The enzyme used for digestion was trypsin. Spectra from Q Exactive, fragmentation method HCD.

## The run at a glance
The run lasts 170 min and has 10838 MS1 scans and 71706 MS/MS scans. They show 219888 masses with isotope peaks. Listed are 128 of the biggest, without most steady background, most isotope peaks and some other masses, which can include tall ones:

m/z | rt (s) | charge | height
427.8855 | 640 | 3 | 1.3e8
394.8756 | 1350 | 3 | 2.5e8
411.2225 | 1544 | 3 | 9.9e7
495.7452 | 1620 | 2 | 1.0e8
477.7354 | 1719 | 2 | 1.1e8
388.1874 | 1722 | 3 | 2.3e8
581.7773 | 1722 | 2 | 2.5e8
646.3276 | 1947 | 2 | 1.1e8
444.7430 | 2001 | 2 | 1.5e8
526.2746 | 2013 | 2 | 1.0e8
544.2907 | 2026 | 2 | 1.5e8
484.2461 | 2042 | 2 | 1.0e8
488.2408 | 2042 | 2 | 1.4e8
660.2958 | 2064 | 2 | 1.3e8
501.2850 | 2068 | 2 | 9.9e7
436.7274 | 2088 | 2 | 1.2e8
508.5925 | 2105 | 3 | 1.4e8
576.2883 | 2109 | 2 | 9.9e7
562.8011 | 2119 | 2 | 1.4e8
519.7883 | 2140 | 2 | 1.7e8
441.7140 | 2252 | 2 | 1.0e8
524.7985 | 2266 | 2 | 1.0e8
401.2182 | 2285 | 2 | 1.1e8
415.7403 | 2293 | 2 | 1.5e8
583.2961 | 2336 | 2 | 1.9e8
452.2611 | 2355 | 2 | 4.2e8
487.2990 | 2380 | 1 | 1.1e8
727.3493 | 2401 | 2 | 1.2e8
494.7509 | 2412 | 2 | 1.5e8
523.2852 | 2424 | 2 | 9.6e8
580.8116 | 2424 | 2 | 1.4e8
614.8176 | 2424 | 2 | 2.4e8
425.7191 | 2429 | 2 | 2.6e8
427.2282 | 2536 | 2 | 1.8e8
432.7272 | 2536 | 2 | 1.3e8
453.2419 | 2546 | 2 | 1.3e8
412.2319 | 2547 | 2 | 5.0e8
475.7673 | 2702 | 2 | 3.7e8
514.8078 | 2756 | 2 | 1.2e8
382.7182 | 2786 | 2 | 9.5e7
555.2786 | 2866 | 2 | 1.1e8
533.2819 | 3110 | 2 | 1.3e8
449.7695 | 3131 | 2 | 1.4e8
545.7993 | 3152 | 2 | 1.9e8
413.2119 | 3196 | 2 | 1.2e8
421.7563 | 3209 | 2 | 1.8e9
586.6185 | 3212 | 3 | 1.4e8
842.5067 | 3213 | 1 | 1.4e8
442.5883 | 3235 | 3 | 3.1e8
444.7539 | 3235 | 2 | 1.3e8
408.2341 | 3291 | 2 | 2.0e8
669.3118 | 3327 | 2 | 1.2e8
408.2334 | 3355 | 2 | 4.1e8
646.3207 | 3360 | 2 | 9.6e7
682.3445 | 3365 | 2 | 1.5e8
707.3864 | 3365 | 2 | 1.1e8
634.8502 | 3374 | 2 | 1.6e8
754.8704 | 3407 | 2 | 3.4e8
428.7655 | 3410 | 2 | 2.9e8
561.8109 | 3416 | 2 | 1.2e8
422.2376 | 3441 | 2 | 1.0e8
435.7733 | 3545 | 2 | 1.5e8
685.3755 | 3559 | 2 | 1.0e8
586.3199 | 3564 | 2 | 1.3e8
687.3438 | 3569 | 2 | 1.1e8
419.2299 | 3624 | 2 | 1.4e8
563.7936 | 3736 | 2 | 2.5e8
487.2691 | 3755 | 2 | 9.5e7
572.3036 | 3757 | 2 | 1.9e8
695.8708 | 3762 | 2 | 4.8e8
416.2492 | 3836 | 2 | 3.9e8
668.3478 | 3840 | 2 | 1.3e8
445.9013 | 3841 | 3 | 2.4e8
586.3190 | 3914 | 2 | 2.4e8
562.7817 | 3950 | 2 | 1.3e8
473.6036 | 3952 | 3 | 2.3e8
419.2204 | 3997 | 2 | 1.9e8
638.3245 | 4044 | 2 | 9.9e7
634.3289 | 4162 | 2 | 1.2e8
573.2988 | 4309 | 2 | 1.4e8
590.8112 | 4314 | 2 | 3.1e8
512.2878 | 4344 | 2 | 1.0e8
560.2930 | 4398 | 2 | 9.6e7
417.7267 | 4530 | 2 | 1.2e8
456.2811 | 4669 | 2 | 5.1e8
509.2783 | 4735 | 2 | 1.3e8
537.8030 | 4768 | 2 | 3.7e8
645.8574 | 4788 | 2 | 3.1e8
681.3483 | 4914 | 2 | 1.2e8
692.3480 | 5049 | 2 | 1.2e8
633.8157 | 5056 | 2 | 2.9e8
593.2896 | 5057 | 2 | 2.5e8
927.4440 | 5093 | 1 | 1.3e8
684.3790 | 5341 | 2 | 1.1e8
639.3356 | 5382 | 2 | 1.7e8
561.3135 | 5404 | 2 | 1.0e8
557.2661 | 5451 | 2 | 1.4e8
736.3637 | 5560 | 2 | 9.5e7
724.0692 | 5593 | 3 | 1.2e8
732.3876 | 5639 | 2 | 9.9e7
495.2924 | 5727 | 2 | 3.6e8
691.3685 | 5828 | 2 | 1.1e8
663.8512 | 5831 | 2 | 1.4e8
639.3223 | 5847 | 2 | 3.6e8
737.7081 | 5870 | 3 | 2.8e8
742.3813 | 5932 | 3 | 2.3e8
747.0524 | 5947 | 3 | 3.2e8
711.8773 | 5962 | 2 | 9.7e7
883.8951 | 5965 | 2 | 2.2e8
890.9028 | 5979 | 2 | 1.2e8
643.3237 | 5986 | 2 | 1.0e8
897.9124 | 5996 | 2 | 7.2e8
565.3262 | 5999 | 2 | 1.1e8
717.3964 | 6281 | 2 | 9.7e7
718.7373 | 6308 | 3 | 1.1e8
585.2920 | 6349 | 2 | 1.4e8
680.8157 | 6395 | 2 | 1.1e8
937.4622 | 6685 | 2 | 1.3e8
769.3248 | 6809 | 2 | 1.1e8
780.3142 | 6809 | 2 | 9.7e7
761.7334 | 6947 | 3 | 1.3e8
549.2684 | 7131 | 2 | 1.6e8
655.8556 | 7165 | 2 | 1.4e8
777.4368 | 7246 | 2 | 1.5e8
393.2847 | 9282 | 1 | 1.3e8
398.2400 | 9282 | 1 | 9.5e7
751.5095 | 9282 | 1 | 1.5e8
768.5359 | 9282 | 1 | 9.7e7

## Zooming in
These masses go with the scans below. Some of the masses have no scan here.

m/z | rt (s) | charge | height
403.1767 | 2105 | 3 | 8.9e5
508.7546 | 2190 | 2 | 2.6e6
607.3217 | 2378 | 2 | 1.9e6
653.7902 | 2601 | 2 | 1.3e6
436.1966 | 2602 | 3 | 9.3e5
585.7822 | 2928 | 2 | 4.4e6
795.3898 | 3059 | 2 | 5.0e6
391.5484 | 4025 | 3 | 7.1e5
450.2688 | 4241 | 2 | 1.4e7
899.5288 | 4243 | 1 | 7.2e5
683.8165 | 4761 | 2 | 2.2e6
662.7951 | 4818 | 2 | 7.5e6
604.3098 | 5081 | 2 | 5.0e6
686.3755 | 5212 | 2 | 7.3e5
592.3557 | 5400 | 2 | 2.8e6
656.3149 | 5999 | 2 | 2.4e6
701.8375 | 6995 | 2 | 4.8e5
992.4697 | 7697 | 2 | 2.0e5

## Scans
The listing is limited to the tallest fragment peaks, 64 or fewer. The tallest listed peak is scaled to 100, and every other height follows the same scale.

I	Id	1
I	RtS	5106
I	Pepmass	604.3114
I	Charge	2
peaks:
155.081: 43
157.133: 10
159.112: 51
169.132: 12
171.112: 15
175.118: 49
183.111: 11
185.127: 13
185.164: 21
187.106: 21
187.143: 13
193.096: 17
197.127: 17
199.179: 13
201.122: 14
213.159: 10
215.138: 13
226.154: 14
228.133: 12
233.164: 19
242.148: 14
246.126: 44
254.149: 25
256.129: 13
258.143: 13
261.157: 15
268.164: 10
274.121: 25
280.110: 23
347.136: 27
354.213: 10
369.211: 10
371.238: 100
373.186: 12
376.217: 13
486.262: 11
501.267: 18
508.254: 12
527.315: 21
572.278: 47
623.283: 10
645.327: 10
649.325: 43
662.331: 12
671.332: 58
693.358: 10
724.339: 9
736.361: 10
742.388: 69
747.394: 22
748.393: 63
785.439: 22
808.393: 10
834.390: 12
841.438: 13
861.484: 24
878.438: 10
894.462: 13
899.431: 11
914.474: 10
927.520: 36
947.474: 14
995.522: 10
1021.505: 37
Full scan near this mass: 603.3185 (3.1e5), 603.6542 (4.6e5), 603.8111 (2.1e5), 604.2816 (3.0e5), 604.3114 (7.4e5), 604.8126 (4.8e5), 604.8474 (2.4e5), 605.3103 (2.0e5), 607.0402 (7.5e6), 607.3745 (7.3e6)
Peaks accounted for: 159.112 is a2, 175.118 is y1, 187.106 is b2, 347.136 is b3, 354.213 is y3-NH3, 371.238 is y3, 373.186 is int VC[Carbamidomethyl]L, 486.262 is y4, 649.325 is y5, 748.393 is y6, 861.484 is y7, 1021.505 is y8
Proposed peptide: SVC[Carbamidomethyl]LVYDPVR
Estimated confidence: 98%
Runners-up: none

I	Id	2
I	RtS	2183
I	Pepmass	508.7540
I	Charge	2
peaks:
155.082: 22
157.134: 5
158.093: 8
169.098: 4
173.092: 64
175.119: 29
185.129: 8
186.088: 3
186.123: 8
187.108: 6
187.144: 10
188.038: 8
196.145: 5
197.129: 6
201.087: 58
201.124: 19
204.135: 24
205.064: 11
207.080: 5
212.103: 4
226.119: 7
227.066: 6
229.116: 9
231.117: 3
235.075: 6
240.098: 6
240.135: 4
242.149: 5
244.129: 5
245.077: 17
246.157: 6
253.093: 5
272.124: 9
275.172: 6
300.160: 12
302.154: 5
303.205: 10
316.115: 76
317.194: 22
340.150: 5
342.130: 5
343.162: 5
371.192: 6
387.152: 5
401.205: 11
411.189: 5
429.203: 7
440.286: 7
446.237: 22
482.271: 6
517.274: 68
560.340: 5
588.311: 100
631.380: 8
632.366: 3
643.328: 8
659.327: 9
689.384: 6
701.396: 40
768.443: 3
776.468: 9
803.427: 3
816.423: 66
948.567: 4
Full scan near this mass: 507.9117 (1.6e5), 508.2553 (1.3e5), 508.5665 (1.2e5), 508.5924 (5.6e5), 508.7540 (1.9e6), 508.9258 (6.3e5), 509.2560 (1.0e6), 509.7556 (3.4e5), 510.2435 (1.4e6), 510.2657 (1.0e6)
Peaks accounted for: 157.134 is int LA-CO, 158.093 is y1-NH3, 173.092 is a2, 175.119 is y1, 185.129 is int LA, 201.087 is b2, 227.066 is int ED-H2O, 245.077 is int ED, 246.157 is y2, 272.124 is int AAE, 316.115 is b3, 317.194 is y3, 343.162 is int AAEA, 371.192 is int DLAA, 401.205 is a4, 411.189 is b4-H2O, 429.203 is b4, 446.237 is y4, 517.274 is y5, 588.311 is y6, 701.396 is y7, 816.423 is y8
Proposed peptide: AEDLAAEAAR
Estimated confidence: 99%
Runners-up: none

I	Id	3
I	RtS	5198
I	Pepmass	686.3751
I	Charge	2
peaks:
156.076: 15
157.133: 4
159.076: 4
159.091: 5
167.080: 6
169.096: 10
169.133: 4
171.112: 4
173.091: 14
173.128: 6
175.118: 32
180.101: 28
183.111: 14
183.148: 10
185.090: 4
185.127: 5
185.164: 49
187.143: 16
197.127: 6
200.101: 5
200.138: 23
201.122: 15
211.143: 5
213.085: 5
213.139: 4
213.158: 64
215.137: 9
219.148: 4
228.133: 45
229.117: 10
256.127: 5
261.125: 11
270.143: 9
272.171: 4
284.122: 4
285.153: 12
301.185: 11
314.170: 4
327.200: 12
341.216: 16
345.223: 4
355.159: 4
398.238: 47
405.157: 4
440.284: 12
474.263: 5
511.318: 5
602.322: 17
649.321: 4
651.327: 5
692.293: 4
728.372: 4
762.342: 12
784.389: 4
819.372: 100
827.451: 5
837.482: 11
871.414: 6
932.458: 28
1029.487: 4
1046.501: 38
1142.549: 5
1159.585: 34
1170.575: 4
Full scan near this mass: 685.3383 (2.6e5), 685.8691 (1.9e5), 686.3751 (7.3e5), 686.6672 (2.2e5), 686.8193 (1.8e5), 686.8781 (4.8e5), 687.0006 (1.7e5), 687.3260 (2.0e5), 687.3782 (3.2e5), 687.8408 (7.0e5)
Peaks accounted for: 171.112 is int IG, 175.118 is y1, 185.164 is a2, 200.138 is int LN-CO, 213.158 is b2, 228.133 is int LN, 285.153 is int NIG, 327.200 is int VLN, 341.216 is int LNI, 345.223 is y3, 398.238 is int LNIG, 440.284 is b4, 474.263 is y4, 602.322 is y6, 819.372 is y8, 932.458 is y9, 1046.501 is y10, 1142.549 is y11-NH3, 1159.585 is y11
Proposed peptide: IVLNIGC[Carbamidomethyl]GAEAVR
Estimated confidence: 99%
Runners-up: none

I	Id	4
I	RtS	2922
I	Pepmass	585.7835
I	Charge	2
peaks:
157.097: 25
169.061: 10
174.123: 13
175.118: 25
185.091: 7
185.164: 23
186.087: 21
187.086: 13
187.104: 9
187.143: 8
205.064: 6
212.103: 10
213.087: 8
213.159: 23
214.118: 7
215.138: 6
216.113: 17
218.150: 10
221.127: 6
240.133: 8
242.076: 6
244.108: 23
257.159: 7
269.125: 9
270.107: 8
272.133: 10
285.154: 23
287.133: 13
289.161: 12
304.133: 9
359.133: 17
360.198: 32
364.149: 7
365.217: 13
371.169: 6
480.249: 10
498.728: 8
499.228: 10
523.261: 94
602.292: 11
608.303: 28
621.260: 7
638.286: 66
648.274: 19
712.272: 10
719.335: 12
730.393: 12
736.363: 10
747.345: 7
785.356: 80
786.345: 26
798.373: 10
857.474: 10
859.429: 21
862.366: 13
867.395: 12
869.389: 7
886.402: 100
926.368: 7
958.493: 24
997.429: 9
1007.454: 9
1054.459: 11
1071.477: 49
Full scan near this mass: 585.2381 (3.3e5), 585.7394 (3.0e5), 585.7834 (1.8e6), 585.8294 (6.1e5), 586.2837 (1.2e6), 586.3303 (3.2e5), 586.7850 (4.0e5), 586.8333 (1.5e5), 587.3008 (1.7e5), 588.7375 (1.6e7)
Peaks accounted for: 157.097 is b2, 175.118 is y1, 186.087 is int GQ, 257.159 is a3, 269.125 is int GQT-H2O, 272.133 is y2-NH3, 285.154 is b3, 287.133 is int GQT, 289.161 is y2, 360.198 is y3, 364.149 is int TFD, 498.728 is y8-H2O++, 523.261 is y4, 621.260 is y5-NH3, 638.286 is y5, 785.356 is y6, 886.402 is y7, 997.429 is y8-NH3, 1054.459 is y9-NH3, 1071.477 is y9
Proposed peptide: VGQTFDYANR
Estimated confidence: 90%
Runners-up: none

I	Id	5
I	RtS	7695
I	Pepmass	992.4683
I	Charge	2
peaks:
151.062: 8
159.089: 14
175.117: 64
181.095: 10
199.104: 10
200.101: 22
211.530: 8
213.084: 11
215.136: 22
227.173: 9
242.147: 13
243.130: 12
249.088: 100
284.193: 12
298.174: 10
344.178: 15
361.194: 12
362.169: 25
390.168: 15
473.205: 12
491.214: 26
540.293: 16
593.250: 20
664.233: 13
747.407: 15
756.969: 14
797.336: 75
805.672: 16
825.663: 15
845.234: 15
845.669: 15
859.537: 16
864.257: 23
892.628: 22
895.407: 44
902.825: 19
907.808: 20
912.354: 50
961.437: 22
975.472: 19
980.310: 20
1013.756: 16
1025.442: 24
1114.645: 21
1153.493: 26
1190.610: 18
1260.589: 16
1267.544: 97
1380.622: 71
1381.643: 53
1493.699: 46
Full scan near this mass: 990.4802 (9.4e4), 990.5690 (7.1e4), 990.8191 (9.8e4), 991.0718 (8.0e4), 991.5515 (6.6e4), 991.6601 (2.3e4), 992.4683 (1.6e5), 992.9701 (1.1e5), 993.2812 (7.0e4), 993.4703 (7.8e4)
Peaks accounted for: -
Proposed peptide: no reliable match

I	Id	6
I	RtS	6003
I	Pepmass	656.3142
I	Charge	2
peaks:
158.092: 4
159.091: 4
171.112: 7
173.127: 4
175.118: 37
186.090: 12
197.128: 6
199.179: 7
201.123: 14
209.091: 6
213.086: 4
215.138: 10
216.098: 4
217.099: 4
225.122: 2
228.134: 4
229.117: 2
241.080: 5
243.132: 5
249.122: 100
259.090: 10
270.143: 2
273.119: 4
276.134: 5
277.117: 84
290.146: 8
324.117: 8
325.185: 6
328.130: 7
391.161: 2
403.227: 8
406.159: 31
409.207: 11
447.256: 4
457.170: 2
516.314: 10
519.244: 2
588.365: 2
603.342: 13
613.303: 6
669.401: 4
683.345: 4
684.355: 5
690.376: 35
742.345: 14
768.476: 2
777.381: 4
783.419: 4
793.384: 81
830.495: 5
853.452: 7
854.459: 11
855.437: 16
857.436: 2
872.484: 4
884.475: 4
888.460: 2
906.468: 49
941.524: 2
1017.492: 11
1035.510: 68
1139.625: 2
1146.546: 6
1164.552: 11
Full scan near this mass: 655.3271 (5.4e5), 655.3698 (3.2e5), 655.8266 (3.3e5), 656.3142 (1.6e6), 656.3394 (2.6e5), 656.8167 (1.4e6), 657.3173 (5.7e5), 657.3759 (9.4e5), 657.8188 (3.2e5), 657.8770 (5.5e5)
Peaks accounted for: 158.092 is y1-NH3, 173.127 is int SL-CO, 175.118 is y1, 201.123 is int SL, 215.138 is int EL-CO, 217.099 is int LC, 225.122 is int EL-H2O, 229.117 is int ID, 241.080 is int EE-H2O, 243.132 is int EL, 249.122 is a2, 259.090 is int EE, 273.119 is y2-NH3, 277.117 is b2, 290.146 is y2, 391.161 is int LCSS, 403.227 is y3, 406.159 is b3, 516.314 is y4, 519.244 is b4, 603.342 is y5, 690.376 is y6, 793.384 is y7, 888.460 is y8-H2O, 906.468 is y8, 1017.492 is y9-H2O, 1035.510 is y9, 1146.546 is y10-H2O, 1164.552 is y10
Proposed peptide: FEELCSSLIDR
Estimated confidence: 99%
Runners-up: none

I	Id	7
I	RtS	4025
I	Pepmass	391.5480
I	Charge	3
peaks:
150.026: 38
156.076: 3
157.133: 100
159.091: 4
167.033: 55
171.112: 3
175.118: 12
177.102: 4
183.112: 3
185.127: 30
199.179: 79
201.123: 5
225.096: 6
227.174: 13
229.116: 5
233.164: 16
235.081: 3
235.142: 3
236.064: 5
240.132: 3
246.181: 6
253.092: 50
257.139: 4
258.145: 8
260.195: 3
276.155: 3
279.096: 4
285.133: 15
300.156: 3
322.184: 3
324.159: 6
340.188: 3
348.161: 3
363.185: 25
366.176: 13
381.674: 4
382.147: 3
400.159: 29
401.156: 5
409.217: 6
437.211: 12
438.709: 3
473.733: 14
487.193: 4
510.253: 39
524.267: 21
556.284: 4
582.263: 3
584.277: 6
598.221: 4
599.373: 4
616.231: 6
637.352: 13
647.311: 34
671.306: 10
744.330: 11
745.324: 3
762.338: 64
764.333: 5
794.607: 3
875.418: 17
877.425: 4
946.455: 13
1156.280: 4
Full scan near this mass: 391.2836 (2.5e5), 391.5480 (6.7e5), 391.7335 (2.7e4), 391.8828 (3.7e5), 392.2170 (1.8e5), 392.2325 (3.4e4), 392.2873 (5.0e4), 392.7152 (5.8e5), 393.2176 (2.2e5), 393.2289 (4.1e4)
Peaks accounted for: 199.179 is a2, 227.174 is b2, 258.145 is y2-H2O, 276.155 is y2, 300.156 is int AID, 324.159 is y5++, 363.185 is y3, 366.176 is int IDH, 381.674 is y6++, 400.159 is int DHF, 437.211 is int AIDH, 473.733 is y8++, 487.193 is int DHFS, 510.253 is y4, 647.311 is y5, 744.330 is y6-H2O, 762.338 is y6, 875.418 is y7, 946.455 is y8
Proposed peptide: IIAIDHFSEK
Estimated confidence: 99%
Runners-up: none

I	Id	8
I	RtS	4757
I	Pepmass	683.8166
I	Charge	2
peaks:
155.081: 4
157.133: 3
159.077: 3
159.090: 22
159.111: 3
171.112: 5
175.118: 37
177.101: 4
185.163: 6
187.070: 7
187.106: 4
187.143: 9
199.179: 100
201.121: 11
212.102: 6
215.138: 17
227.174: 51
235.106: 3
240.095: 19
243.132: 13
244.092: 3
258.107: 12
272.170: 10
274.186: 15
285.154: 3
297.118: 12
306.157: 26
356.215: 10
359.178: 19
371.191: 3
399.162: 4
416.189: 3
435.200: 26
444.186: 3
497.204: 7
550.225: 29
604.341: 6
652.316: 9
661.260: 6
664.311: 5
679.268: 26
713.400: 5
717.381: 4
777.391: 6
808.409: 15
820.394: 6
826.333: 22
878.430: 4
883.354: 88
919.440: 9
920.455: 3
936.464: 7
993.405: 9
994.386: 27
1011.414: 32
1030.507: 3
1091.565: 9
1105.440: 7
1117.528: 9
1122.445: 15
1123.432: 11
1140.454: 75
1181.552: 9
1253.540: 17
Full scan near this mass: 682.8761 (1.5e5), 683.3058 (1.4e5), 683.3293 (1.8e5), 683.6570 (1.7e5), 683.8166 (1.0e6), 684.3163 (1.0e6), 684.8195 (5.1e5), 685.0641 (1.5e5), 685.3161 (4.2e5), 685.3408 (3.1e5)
Peaks accounted for: 175.118 is y1, 199.179 is a2, 215.138 is int LE-CO, 227.174 is b2, 240.095 is int EQ-H2O, 243.132 is int LE, 258.107 is int EQ, 306.157 is y2, 356.215 is b3, 371.191 is int LEQ, 435.200 is y3, 497.204 is y8-H2O++, 550.225 is y4, 661.260 is y5-H2O, 679.268 is y5, 826.333 is y6, 883.354 is y7, 993.405 is y8-H2O, 994.386 is y8-NH3, 1011.414 is y8, 1122.445 is y9-H2O, 1123.432 is y9-NH3, 1140.454 is y9, 1253.540 is y10
Proposed peptide: ILEQGFEDEMR
Estimated confidence: 99%
Runners-up: none

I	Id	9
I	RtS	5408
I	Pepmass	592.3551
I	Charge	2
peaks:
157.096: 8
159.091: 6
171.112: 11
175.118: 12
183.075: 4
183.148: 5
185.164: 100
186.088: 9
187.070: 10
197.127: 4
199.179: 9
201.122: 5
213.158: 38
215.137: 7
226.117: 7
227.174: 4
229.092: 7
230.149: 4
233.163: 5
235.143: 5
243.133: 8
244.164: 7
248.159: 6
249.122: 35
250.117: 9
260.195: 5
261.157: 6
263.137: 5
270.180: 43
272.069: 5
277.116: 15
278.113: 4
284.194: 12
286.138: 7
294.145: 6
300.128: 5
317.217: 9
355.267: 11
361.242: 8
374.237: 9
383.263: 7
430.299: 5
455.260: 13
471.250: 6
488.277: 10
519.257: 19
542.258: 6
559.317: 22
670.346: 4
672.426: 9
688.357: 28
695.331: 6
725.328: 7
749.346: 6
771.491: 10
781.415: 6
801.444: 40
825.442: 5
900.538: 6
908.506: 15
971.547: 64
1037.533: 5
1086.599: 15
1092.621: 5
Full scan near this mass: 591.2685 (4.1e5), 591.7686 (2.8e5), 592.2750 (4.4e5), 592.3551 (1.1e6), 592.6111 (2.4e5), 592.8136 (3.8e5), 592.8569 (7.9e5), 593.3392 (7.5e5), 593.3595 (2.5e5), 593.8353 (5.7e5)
Peaks accounted for: 171.112 is int IG, 185.164 is a2, 186.088 is int AN, 199.179 is int LL-CO, 213.158 is b2, 215.137 is int LE-CO, 227.174 is int LL, 229.092 is int NN, 243.133 is int LE, 260.195 is y2, 270.180 is b3, 284.194 is int IGL, 300.128 is int ANN, 355.267 is a4, 374.237 is y3, 383.263 is b4, 471.250 is y4-NH3, 488.277 is y4, 559.317 is y5, 670.346 is y6-H2O, 688.357 is y6, 801.444 is y7, 971.547 is y9
Proposed peptide: VIGLLEANNIK
Estimated confidence: 99%
Runners-up: none

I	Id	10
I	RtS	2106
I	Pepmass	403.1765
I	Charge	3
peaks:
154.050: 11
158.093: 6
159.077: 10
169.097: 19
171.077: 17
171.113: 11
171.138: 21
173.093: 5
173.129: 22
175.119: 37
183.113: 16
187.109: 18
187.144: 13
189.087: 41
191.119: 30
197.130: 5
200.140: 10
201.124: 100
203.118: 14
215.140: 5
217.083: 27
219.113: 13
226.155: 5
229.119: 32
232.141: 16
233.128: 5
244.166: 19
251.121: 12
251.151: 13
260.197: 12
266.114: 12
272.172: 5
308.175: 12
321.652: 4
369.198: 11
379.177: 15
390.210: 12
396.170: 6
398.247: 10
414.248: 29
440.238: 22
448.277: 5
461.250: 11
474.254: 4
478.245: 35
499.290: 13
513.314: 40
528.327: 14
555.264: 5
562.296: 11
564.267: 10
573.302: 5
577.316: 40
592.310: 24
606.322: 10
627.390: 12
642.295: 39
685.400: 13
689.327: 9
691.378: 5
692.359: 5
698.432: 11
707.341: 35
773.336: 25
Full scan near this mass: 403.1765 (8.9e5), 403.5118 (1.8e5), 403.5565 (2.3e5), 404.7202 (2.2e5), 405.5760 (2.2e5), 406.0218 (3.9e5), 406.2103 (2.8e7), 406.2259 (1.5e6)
Peaks accounted for: 158.093 is y1-NH3, 175.119 is y1, 189.087 is a2, 217.083 is b2, 232.141 is y2, 321.652 is y6++, 369.198 is y3, 440.238 is y4, 555.264 is y5, 642.295 is y6, 773.336 is y7
Proposed peptide: SEAFMSDAHGR
Estimated confidence: 99%
Runners-up: none

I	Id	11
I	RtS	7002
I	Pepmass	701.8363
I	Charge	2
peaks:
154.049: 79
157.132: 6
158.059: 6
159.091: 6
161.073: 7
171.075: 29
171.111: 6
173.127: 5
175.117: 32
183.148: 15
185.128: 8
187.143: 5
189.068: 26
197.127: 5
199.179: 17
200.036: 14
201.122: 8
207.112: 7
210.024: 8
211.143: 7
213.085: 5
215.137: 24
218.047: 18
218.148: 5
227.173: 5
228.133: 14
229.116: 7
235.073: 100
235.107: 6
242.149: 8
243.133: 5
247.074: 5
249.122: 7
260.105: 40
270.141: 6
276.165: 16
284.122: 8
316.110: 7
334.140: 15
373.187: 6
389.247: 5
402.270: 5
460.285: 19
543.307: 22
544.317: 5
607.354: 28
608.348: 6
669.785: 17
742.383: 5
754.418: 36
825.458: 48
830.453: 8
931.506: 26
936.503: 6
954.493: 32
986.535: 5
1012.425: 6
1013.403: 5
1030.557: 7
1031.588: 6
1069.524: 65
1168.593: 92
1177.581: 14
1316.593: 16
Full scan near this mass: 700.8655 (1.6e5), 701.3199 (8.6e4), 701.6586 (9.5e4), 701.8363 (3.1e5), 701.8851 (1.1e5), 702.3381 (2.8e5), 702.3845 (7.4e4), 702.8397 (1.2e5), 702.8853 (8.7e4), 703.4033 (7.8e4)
Peaks accounted for: 157.132 is int AL-CO, 171.075 is b2-CH4SO, 175.117 is y1, 185.128 is int AL, 187.143 is int LT-CO, 197.127 is int LT-H2O, 215.137 is int LT, 235.073 is b2, 270.141 is b3-CH4SO, 276.165 is y2, 316.110 is int DEA, 334.140 is b3, 389.247 is y3, 460.285 is y4, 607.354 is y5, 754.418 is y6, 825.458 is y7, 954.493 is y8, 1069.524 is y9, 1168.593 is y10
Proposed peptide: SM[Oxidation]VDEAFFALTR
Estimated confidence: 99%
Runners-up: none

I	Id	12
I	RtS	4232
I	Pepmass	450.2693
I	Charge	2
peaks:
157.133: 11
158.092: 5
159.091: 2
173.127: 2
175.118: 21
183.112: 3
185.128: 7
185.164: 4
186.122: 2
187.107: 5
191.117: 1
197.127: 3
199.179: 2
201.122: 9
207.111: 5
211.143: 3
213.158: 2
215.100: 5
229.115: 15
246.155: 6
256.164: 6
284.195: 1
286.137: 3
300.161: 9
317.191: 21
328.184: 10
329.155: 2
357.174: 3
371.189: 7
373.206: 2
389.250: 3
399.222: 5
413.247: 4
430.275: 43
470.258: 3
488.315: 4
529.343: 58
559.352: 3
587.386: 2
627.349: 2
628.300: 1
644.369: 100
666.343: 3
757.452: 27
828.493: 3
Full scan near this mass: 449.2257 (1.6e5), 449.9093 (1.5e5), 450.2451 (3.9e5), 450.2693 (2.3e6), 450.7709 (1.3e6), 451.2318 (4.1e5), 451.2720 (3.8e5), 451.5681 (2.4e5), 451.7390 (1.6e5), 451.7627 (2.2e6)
Peaks accounted for: 157.133 is int AI-CO, 158.092 is y1-NH3, 175.118 is y1, 185.128 is int AI, 185.164 is int VL-CO, 187.107 is int DV-CO, 201.122 is int ID-CO, 213.158 is int VL, 215.100 is int DV, 229.115 is int ID, 246.155 is y2, 256.164 is b3, 284.195 is int VLA, 300.161 is y3-NH3, 317.191 is y3, 328.184 is int IDV, 371.189 is b4, 399.222 is int AIDV, 413.247 is y4-NH3, 430.275 is y4, 470.258 is b5, 529.343 is y5, 644.369 is y6, 757.452 is y7, 828.493 is y8
Proposed peptide: AAIDVLAAR
Estimated confidence: 99%
Runners-up: none

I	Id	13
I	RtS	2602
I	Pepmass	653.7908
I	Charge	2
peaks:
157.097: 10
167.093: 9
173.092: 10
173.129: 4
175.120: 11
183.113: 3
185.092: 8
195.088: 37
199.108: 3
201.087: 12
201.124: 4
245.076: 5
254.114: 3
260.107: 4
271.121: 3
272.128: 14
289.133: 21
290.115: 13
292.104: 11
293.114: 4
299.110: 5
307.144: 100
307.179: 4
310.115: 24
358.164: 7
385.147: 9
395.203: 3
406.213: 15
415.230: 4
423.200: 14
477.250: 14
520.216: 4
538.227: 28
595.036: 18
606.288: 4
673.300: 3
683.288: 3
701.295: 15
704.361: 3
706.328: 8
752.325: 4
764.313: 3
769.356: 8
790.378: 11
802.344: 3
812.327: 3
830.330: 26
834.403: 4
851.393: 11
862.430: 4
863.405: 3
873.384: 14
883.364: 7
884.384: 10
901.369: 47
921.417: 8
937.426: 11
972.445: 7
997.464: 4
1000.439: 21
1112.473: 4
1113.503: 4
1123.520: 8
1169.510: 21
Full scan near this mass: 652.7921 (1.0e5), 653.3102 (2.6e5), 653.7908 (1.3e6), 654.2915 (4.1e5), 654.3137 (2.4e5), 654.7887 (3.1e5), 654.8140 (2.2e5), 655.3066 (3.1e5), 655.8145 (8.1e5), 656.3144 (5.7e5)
Peaks accounted for: 167.093 is a2, 173.092 is int EA-CO, 195.088 is b2, 201.087 is int EA, 260.107 is int VC[Carbamidomethyl], 289.133 is y2-H2O, 290.115 is y2-NH3, 292.104 is b3-H2O, 293.114 is int YE, 307.144 is y2, 310.115 is b3, 395.203 is a4, 406.213 is y3, 423.200 is b4, 477.250 is y4, 520.216 is b5-H2O, 538.227 is b5, 606.288 is y5, 673.300 is a6, 701.295 is b6, 752.325 is y6-NH3, 769.356 is y6, 802.344 is a7, 812.327 is b7-H2O, 830.330 is b7, 883.364 is b8-H2O, 884.384 is y7, 901.369 is b8, 972.445 is a9, 997.464 is y8, 1000.439 is b9, 1169.510 is y10
Proposed peptide: HGDIDYEAVC[Carbamidomethyl]K
Estimated confidence: 99%
Runners-up: none

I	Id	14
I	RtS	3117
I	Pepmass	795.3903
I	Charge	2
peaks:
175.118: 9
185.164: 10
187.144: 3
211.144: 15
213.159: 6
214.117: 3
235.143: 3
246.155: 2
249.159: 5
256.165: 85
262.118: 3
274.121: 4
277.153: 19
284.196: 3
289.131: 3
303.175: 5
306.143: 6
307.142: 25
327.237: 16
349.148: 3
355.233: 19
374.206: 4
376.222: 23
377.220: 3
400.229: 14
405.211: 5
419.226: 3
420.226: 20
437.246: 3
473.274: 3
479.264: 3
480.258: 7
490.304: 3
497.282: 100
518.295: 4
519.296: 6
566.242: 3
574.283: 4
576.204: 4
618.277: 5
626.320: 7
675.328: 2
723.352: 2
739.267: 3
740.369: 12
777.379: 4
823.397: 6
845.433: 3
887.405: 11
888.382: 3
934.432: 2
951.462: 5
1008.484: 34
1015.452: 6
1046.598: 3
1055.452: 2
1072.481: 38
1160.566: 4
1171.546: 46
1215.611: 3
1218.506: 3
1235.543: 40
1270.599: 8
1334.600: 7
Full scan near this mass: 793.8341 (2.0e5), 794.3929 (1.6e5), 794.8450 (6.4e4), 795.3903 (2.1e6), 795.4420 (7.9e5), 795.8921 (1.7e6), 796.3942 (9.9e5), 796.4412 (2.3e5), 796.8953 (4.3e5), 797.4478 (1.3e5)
Peaks accounted for: 175.118 is y1, 185.164 is int LV-CO, 213.159 is int LV, 246.155 is y2, 256.165 is b3, 284.196 is int ALV, 303.175 is y3, 327.237 is a4, 349.148 is int YGQ, 355.233 is b4, 376.222 is int LVY, 400.229 is y4, 480.258 is y5-NH3, 490.304 is a5, 497.282 is y5, 518.295 is b5, 618.277 is y11++, 626.320 is y6, 740.369 is y7, 823.397 is y8-CH4SO, 887.405 is y8, 951.462 is y9-CH4SO, 1008.484 is y10-CH4SO, 1015.452 is y9, 1055.452 is y10-NH3, 1072.481 is y10, 1171.546 is y11-CH4SO, 1218.506 is y11-NH3, 1235.543 is y11, 1334.600 is y12
Proposed peptide: AALVYGQM[Oxidation]NEPPGAR
Estimated confidence: 99%
Runners-up: none

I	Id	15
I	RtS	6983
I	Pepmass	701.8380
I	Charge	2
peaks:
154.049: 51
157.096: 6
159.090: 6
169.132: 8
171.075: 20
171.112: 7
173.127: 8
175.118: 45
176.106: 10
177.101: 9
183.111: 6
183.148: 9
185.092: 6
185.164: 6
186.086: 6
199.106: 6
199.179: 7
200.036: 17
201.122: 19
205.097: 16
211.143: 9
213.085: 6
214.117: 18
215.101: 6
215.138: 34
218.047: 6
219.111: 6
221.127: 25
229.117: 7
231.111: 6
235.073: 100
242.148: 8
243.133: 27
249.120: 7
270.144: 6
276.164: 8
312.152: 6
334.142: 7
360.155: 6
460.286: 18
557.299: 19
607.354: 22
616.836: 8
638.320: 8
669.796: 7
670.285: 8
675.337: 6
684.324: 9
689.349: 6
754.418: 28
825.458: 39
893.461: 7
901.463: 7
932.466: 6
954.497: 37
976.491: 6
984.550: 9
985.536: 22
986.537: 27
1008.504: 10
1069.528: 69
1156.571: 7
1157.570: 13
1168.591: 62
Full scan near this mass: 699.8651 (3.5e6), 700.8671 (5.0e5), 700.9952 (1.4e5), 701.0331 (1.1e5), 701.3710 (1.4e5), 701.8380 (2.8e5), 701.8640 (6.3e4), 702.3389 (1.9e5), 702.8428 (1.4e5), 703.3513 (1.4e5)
The same precursor as scan 11 and at about the same time. Shared peaks include scan 11's y2, y4, y5, y6, y7, y8, y9 and y10.
Peaks accounted for: 171.075 is b2-CH4SO, 175.118 is y1, 215.101 is int VD, 215.138 is int LT, 219.111 is int AF, 235.073 is b2, 270.144 is b3-CH4SO, 276.164 is y2, 334.142 is b3, 460.286 is y4, 607.354 is y5, 754.418 is y6, 825.458 is y7, 954.497 is y8, 1069.528 is y9, 1168.591 is y10
Proposed peptide: SM[Oxidation]VDEAFFALTR
Estimated confidence: 99%
Runners-up: none

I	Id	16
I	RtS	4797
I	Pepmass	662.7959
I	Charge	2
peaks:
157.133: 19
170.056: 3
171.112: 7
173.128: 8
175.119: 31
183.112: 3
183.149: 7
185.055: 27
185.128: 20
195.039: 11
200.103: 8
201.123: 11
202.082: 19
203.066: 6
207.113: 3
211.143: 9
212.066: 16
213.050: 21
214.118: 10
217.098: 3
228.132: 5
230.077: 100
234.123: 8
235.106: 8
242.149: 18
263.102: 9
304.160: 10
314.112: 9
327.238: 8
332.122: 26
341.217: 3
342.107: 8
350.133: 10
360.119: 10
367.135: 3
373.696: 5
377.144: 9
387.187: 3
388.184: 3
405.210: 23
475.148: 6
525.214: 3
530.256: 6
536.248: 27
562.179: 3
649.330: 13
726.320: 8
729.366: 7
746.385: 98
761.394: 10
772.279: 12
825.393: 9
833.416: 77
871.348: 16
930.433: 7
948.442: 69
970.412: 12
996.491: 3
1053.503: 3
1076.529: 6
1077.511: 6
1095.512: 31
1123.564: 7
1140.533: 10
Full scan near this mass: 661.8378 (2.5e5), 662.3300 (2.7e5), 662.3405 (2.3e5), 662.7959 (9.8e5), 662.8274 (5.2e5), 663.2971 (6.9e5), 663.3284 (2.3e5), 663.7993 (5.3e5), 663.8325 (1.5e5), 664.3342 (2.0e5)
Peaks accounted for: 175.119 is y1, 183.149 is int PL-CO, 185.055 is int DS-H2O, 202.082 is a2, 203.066 is int DS, 211.143 is int PL, 212.066 is b2-H2O, 213.050 is b2-NH3, 230.077 is b2, 235.106 is int FD-CO, 263.102 is int FD, 304.160 is y2, 332.122 is int FDS-H2O, 350.133 is int FDS, 360.119 is b3-NH3, 373.696 is y6++, 377.144 is b3, 388.184 is y3-NH3, 405.210 is y3, 475.148 is b4-NH3, 536.248 is y4, 562.179 is b5-NH3, 649.330 is y5, 746.385 is y6, 833.416 is y7, 930.433 is y8-H2O, 948.442 is y8, 1095.512 is y9
Proposed peptide: DNFDSPLMTER
Estimated confidence: 99%
Runners-up: none

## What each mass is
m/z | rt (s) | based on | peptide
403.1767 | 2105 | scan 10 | SEAFMSDAHGR
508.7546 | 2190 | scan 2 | AEDLAAEAAR
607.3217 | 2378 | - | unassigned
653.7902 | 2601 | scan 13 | HGDIDYEAVC[Carbamidomethyl]K
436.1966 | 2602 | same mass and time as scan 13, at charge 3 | HGDIDYEAVC[Carbamidomethyl]K
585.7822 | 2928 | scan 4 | VGQTFDYANR
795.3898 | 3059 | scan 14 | AALVYGQM[Oxidation]NEPPGAR
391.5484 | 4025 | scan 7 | IIAIDHFSEK
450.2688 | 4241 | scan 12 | AAIDVLAAR
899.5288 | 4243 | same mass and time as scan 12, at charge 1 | AAIDVLAAR
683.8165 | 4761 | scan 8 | ILEQGFEDEMR
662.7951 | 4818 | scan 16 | DNFDSPLMTER
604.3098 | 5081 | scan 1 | SVC[Carbamidomethyl]LVYDPVR
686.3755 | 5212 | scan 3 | IVLNIGC[Carbamidomethyl]GAEAVR
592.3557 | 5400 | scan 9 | VIGLLEANNIK
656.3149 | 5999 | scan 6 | FEELCSSLIDR
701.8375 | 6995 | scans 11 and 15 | SM[Oxidation]VDEAFFALTR
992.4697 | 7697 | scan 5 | unassigned